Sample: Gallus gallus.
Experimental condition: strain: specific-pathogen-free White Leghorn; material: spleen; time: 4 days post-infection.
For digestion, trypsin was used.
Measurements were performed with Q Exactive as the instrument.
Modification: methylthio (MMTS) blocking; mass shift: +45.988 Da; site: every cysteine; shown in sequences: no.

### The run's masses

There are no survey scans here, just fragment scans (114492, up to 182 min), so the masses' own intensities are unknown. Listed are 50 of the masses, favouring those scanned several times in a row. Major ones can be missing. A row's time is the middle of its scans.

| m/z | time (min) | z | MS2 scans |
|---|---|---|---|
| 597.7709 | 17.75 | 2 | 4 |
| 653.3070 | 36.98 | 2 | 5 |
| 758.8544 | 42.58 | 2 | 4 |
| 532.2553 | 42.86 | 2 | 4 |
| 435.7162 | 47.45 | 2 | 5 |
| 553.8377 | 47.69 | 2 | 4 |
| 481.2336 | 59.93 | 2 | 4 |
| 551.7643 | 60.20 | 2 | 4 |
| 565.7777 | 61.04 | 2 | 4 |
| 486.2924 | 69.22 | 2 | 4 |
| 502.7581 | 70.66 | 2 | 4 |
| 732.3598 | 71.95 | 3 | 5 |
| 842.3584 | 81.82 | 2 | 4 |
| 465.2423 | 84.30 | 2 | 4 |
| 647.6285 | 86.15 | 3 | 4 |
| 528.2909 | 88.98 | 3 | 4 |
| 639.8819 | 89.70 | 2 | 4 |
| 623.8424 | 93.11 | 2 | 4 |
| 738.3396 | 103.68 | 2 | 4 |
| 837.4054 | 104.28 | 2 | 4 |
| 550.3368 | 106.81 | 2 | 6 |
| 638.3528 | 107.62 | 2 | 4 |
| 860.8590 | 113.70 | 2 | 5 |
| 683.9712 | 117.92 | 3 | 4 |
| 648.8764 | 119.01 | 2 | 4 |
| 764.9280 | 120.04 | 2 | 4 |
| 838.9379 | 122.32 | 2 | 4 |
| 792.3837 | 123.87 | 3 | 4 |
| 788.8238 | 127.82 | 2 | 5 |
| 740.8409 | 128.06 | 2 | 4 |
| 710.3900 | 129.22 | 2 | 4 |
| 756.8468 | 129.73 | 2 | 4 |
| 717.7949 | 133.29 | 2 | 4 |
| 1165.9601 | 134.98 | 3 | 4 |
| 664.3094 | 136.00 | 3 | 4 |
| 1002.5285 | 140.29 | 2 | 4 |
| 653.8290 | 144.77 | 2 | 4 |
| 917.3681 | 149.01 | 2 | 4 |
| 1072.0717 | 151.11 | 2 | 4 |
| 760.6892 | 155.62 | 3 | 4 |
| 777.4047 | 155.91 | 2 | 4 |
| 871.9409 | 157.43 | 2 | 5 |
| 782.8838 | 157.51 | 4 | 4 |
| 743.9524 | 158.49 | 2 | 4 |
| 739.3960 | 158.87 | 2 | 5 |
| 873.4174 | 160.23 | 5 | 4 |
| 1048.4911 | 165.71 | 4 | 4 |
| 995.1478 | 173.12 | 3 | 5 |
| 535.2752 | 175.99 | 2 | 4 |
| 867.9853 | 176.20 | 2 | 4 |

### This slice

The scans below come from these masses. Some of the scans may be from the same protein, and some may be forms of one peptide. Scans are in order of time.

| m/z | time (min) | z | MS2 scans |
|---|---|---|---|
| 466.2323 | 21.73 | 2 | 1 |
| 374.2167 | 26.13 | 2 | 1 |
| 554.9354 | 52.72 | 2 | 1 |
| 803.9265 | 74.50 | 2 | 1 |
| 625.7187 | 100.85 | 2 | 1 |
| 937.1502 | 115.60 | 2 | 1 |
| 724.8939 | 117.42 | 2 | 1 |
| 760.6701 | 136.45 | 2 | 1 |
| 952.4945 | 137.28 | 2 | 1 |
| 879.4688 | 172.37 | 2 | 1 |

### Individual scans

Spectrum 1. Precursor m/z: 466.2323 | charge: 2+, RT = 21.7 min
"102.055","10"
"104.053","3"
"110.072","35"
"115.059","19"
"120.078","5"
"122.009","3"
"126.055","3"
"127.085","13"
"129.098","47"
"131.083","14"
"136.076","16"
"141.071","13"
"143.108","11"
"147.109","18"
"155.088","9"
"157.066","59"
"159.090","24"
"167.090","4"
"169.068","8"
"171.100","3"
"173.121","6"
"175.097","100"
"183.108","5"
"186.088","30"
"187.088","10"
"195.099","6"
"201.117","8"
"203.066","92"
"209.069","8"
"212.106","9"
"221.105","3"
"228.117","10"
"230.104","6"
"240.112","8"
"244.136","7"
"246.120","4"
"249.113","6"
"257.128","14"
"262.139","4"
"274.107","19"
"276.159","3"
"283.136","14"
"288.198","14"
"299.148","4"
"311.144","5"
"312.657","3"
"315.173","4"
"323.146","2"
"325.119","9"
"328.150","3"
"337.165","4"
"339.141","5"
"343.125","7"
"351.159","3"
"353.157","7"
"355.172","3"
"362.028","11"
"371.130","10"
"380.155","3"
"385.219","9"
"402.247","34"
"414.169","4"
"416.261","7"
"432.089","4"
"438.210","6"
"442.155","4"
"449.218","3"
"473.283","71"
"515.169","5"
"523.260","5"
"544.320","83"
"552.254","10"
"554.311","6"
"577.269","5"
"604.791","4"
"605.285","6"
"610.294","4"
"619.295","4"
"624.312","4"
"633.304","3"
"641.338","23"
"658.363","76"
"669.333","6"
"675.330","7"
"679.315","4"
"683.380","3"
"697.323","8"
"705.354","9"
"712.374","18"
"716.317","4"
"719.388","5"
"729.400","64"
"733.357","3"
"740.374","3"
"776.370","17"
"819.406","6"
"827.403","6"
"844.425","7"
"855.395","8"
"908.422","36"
Labelled peaks: 402.247 [y3 +NIR], 473.283 [y4 +A], 544.320 [y5 +A], 658.363 [y6 +N], 729.400 [y7 +A], 844.425 [y8 +D], 203.066 [b2 +SD], 274.107 [b3 +A], 385.219 [y3-NH3], 641.338 [y6-NH3], 712.374 [y7-NH3], 827.403 [y8-NH3], 442.155 [b5-NH3]
Possible peptides:
1. SDANAANIR [0.99]
Protein: DNA replication licensing factor MCM5 (MCM5, Q5ZKL0)

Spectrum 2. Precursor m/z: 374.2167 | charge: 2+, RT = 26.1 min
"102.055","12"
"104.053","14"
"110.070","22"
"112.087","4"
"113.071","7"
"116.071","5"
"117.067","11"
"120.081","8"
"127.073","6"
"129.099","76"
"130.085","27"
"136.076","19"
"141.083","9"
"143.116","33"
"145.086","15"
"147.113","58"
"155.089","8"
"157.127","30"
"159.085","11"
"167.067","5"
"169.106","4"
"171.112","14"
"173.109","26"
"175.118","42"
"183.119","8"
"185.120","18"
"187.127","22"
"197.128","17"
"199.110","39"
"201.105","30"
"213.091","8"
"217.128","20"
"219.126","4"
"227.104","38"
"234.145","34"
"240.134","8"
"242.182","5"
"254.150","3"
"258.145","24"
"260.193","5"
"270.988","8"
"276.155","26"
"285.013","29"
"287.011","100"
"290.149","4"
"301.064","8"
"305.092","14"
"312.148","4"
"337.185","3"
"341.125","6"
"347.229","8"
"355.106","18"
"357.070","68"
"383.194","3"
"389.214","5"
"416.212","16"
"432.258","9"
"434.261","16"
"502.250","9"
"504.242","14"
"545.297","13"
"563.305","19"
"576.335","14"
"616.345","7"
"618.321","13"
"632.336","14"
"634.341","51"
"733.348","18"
Labelled peaks: 147.113 [y1 +K], 234.145 [y2 +S], 347.229 [y3 +L], 434.261 [y4 +S], 563.305 [y5 +E], 634.341 [y6 +A], 130.085 [y1-NH3], 545.297 [y5-H2O], 383.194 [b4-H2O], 102.055 [Imm-E]
Possible peptides:
1. IAESLSK [0.98]
Protein: DNA replication licensing factor MCM5 (MCM5, Q5ZKL0)

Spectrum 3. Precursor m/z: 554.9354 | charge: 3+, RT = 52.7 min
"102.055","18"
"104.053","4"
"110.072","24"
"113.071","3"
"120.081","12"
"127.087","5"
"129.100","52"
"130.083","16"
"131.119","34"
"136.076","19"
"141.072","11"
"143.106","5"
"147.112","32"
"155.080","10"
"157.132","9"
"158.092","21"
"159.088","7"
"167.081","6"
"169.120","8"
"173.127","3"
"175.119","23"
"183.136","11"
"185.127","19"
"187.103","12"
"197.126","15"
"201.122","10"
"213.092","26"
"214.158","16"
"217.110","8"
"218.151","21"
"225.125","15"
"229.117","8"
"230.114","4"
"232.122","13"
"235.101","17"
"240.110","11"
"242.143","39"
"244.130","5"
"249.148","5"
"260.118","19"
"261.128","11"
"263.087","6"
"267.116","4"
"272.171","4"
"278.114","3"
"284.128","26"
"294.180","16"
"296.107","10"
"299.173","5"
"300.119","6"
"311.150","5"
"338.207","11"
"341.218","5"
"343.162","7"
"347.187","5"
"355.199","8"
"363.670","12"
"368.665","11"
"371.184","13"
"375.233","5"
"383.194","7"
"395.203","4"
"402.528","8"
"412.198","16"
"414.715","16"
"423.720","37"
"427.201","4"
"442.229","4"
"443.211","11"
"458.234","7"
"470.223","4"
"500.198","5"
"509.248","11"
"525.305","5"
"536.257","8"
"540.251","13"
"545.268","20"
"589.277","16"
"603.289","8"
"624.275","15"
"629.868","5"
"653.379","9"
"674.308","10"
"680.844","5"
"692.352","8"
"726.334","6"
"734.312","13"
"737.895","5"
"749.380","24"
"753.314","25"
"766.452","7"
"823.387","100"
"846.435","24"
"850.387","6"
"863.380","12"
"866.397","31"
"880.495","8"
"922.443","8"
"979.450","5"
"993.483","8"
Labelled peaks: 175.119 [y1 +R], 272.171 [y2 +P], 589.277 [y5 +GEM], 726.334 [y6 +H], 363.670 [y6++], 823.387 [y7 +P], 412.198 [y7++], 993.483 [y9 +AV], 603.289 [y11++ +PD], 158.092 [y1-NH3], 225.125 [b2-NH3], 214.158 [a2], 300.119 [internal SPD], 383.194 [internal PDAV], 102.055 [Imm-E], 104.053 [Imm-M], 110.072 [Imm-H]
Possible peptides:
1. LQESPDAVPHGEMPR [0.99]
Protein: DNA replication licensing factor MCM5 (MCM5, Q5ZKL0)
Probably mixed in: LCPGTTDVTR, 2+, precursor 554.76. Ions: 263.087 [b2], 375.233 [y3], 692.352 [y6], 749.380 [y7], 846.435 [y8]

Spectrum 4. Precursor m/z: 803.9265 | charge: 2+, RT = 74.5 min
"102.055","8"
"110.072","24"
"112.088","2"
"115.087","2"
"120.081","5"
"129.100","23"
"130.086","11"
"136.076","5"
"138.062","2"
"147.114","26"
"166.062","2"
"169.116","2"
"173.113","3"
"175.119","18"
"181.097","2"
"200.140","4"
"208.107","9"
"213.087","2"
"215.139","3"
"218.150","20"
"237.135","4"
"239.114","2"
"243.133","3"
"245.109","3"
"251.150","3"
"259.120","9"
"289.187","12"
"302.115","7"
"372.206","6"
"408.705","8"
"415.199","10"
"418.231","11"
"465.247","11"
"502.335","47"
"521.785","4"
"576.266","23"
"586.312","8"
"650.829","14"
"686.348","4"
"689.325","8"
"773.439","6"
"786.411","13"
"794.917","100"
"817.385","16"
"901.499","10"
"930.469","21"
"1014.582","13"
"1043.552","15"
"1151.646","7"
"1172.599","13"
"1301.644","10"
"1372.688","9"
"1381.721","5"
Labelled peaks: 147.114 [y1 +K], 218.150 [y2 +A], 289.187 [y3 +A], 418.231 [y4 +E], 773.439 [y7 +LLE], 901.499 [y8 +Q], 1014.582 [y9 +L], 1151.646 [y10 +H], 1381.721 [y12 +TE], 130.086 [y1-NH3], 200.140 [y2-H2O], 208.107 [b2-H2O], 689.325 [b6-NH3], 817.385 [b7-NH3], 408.705 [b7-H2O++], 930.469 [b8-NH3], 465.247 [b8-H2O++], 1043.552 [b9-NH3], 521.785 [b9-H2O++], 1172.599 [b10-NH3], 586.312 [b10-H2O++], 1301.644 [b11-NH3], 650.829 [b11-H2O++], 1372.688 [b12-NH3], 686.348 [b12-H2O++], 794.917 [prec-H2O++], 215.139 [internal LE-CO], 243.133 [internal LE], 251.150 [internal HL], 102.055 [Imm-E], 110.072 [Imm-H]
Possible peptides:
1. QPTEHLQLLEEAAK [0.99]
Protein: DNA replication licensing factor MCM5 (MCM5, Q5ZKL0)

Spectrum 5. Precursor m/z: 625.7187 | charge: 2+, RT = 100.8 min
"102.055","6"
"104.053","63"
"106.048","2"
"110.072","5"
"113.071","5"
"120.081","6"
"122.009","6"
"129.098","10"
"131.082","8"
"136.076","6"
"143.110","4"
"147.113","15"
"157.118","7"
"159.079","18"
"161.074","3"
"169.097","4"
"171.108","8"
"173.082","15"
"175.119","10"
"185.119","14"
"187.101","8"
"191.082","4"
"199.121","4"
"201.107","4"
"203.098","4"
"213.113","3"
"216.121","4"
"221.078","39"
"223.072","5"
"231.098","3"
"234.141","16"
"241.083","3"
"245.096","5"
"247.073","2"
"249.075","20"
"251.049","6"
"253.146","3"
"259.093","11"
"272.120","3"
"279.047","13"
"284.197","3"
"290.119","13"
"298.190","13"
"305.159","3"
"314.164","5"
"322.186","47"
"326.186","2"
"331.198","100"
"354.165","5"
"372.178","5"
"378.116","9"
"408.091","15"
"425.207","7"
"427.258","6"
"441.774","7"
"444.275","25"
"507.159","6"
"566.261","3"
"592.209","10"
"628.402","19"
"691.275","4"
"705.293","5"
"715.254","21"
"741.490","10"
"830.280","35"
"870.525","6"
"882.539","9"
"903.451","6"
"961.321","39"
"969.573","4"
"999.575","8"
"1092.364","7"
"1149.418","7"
Labelled peaks: 175.119 [y1 +R], 322.186 [y2 +F], 566.261 [y4 +ED], 715.254 [y5 +C], 830.280 [y6 +D], 961.321 [y7 +M], 1092.364 [y8 +M], 159.079 [b2 +TG], 290.119 [b3 +M], 305.159 [y2-NH3], 131.082 [a2], 378.116 [internal MMD], 102.055 [Imm-E], 104.053 [Imm-M], 120.081 [Imm-F]
Possible peptides:
1. TGMMDCEDFR [0.99]
Protein: Actinin, alpha 1 (ACTN1, A0A1D5P9P3)

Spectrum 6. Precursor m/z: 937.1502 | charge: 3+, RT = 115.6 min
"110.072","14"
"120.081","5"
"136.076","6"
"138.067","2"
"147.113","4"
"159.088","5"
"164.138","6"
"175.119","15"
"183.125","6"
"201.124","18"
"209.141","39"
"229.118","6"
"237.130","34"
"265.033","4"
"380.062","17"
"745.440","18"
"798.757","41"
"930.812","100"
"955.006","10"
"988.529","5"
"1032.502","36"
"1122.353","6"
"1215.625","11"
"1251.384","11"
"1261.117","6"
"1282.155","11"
Labelled peaks: 175.119 [y1 +R], 745.440 [y6], 988.529 [y8 +QD], 955.006 [y17++], 229.118 [b2 +EV], 1032.502 [b19++], 1261.117 [b23++], 1282.155 [y23-NH3++], 201.124 [a2], 930.812 [prec-H2O+++]
Possible peptides:
1. EVADEVTRPRPAGEEALQDVQVMLR via the M+1 peak [0.90]
Protein: DNA replication licensing factor MCM5 (MCM5, Q5ZKL0)

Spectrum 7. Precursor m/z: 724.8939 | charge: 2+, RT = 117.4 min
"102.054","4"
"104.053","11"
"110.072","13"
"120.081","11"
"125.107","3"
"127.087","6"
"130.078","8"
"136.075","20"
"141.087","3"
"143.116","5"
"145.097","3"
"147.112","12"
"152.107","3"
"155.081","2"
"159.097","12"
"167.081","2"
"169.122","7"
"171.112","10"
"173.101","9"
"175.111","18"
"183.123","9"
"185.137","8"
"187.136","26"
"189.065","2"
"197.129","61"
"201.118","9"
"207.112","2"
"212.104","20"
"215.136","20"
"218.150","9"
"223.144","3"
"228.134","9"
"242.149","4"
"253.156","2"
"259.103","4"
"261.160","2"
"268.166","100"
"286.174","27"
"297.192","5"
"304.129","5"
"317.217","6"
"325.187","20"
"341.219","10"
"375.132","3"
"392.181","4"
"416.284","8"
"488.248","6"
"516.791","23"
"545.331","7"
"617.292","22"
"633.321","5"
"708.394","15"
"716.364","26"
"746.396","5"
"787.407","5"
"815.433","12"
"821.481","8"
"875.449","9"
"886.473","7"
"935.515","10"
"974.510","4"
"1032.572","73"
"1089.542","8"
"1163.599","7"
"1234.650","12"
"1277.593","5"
Labelled peaks: 147.112 [y1 +K], 218.150 [y2 +A], 317.217 [y3 +V], 416.284 [y4 +V], 545.331 [y5 +E], 708.394 [y6 +Y], 821.481 [y7 +I], 935.515 [y8 +N], 1032.572 [y9 +P], 516.791 [y9++], 1163.599 [y10 +M], 1234.650 [y11 +A], 215.136 [b2 +LT], 286.174 [b3 +A], 197.129 [b2-H2O], 268.166 [b3-H2O], 143.116 [internal VA-CO], 171.112 [internal VA], 212.104 [internal PN], 228.134 [internal NI], 325.187 [internal PNI], 392.181 [internal YEV], 488.248 [internal PNIY], 617.292 [internal PNIYE], 716.364 [internal PNIYEV], 102.054 [Imm-E], 104.053 [Imm-M], 136.075 [Imm-Y]
Possible peptides:
1. LTAMPNIYEVVAK [0.99]
Protein: DNA replication licensing factor MCM5 (MCM5, Q5ZKL0)

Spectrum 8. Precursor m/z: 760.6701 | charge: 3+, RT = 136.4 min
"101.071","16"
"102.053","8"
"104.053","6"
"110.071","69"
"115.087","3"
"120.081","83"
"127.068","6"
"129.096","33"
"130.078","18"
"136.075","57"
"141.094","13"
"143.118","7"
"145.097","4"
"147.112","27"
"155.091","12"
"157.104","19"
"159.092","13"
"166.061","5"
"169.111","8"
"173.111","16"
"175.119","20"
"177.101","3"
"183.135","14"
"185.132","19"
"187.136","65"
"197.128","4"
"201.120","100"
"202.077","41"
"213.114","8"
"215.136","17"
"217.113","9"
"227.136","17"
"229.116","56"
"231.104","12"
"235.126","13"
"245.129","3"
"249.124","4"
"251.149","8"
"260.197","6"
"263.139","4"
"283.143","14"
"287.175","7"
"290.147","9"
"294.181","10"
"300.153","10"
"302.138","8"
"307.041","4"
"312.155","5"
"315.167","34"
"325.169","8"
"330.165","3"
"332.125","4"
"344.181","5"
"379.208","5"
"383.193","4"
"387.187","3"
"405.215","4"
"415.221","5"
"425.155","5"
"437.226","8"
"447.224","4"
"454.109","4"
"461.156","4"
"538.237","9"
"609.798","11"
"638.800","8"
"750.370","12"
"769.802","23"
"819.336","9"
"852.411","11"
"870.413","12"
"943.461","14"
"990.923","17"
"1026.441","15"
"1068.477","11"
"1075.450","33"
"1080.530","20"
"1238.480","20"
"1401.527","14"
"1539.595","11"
Labelled peaks: 147.112 [y1 +K], 425.155 [y3 +CE], 461.156 [y7++], 1238.480 [y10 +GFI], 1401.527 [y11 +Y], 769.802 [y12++ +H], 819.336 [y13++ +V], 990.923 [y16++ +TEL], 1026.441 [y17++ +A], 229.116 [b2 +DL], 300.153 [b3 +A], 383.193 [b4-H2O], 201.120 [a2], 251.149 [internal IH], 344.181 [internal TEL], 102.053 [Imm-E], 110.071 [Imm-H], 120.081 [Imm-F], 136.075 [Imm-Y]
Possible peptides:
1. DLATELVHYGFIHEDDCEK [0.99]
Protein: Nuclear receptor binding protein 2 (A0A8V0Y002)

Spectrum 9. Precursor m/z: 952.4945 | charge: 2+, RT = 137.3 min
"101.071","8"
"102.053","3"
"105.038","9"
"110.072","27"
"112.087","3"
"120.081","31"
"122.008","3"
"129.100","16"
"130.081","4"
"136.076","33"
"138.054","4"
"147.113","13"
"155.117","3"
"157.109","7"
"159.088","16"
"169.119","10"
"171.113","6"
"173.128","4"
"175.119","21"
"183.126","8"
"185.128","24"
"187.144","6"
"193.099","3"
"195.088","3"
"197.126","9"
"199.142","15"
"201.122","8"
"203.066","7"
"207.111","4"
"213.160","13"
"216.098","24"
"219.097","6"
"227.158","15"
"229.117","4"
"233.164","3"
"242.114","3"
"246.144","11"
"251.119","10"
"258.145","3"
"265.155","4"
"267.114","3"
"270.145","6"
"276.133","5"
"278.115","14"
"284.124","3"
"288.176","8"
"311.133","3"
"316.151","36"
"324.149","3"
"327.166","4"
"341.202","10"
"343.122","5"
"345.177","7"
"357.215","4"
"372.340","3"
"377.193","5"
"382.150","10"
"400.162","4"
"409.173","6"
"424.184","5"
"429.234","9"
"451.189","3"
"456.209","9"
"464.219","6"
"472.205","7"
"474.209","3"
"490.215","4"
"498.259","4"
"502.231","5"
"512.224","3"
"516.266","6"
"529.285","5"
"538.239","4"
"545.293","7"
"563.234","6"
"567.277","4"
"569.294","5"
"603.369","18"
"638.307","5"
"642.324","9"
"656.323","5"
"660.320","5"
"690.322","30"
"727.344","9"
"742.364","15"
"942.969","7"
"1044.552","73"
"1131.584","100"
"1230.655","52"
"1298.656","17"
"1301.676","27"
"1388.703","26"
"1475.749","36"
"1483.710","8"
Labelled peaks: 175.119 [y1 +R], 377.193 [y3 +MA], 603.369 [y5 +LL], 1044.552 [y10], 1131.584 [y11 +S], 1230.655 [y12 +V], 1301.676 [y13 +A], 1388.703 [y14 +S], 1475.749 [y15 +S], 203.066 [b2 +SD], 316.151 [b3 +L], 429.234 [b4 +L], 516.266 [b5 +S], 157.109 [y1-H2O], 498.259 [b5-H2O], 656.323 [b7-H2O], 258.145 [internal SAV], 327.166 [internal PSAA], 345.177 [internal SSAV], 112.087 [Imm-R-NH3]
Possible peptides:
1. SDLLSSAVSPSAADLLMAR [0.99]
Protein: ASPSCR1, UBX domain containing tether for SLC2A4 (ASPSCR1, A0A8V1AMD8)

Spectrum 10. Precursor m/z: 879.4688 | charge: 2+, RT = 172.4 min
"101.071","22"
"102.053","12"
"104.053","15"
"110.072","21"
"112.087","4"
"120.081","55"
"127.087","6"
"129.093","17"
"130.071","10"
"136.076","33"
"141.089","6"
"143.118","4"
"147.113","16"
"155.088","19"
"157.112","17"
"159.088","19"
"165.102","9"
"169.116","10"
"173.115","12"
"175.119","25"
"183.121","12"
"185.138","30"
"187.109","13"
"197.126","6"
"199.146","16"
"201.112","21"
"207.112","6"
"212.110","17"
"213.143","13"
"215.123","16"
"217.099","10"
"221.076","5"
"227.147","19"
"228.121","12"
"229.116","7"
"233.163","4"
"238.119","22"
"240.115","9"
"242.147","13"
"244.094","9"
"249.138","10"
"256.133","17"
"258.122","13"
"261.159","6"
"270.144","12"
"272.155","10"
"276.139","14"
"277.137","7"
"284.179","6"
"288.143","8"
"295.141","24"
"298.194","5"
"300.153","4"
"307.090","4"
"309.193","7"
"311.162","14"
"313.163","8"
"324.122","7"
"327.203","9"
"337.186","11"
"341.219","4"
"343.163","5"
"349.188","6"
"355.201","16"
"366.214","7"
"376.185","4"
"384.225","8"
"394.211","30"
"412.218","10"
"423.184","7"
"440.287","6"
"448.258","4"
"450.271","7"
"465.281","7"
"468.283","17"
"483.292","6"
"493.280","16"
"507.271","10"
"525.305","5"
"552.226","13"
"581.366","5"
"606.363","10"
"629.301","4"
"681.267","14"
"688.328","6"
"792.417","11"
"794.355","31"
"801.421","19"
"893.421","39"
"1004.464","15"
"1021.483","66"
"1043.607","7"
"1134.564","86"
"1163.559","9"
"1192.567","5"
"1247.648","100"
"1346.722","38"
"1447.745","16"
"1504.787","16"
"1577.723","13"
Labelled peaks: 175.119 [y1 +R], 423.184 [y3 +VC], 552.226 [y4 +E], 681.267 [y5 +E], 794.355 [y6 +L], 893.421 [y7 +V], 1021.483 [y8 +Q], 1134.564 [y9 +L], 1247.648 [y10 +L], 1346.722 [y11 +V], 1447.745 [y12 +T], 1504.787 [y13 +G], 801.421 [y14++ +P], 412.218 [b5], 307.090 [y2-NH3], 1004.464 [y8-NH3], 792.417 [y14-H2O++], 394.211 [b5-H2O], 493.280 [b6-H2O], 606.363 [b7-H2O], 384.225 [a5], 341.219 [internal LQV], 468.283 [internal PGTVL], 581.366 [internal PGTVLL], 101.071 [Imm-Q], 102.053 [Imm-E], 112.087 [Imm-R-NH3]
Possible peptides:
1. VGPGTVLLQVLEEVCR [0.99]
Protein: ASPSCR1, UBX domain containing tether for SLC2A4 (ASPSCR1, A0A8V1AMD8)

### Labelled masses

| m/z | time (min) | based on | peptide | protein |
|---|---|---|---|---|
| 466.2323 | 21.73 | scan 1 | SDANAANIR | MCM5 |
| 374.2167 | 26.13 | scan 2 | IAESLSK | MCM5 |
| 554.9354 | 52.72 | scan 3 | LQESPDAVPHGEMPR | MCM5 |
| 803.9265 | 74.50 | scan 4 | QPTEHLQLLEEAAK | MCM5 |
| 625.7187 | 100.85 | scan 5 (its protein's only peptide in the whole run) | TGMMDCEDFR | ACTN1 (rests on one peptide) |
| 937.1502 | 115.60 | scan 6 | EVADEVTRPRPAGEEALQDVQVMLR via the M+1 peak | MCM5 |
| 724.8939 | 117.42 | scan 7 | LTAMPNIYEVVAK | MCM5 |
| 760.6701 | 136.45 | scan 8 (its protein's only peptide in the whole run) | DLATELVHYGFIHEDDCEK | Nuclear receptor binding protein 2 (A0A8V0Y002) (rests on one peptide) |
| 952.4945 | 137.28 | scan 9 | SDLLSSAVSPSAADLLMAR | ASPSCR1 |
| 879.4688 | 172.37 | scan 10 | VGPGTVLLQVLEEVCR | ASPSCR1 |

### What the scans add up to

- Scans 1, 2, 3, 4, 6 and 7: 6 peptides of DNA replication licensing factor MCM5 (MCM5, Q5ZKL0). These scans cover residues 91-138, 229-243, 325-337 and 619-625 of its 734 residues.
- Scans 9 and 10: 2 peptides of ASPSCR1, UBX domain containing tether for SLC2A4 (ASPSCR1, A0A8V1AMD8). These scans cover residues 25-40 and 472-490 of its 554 residues.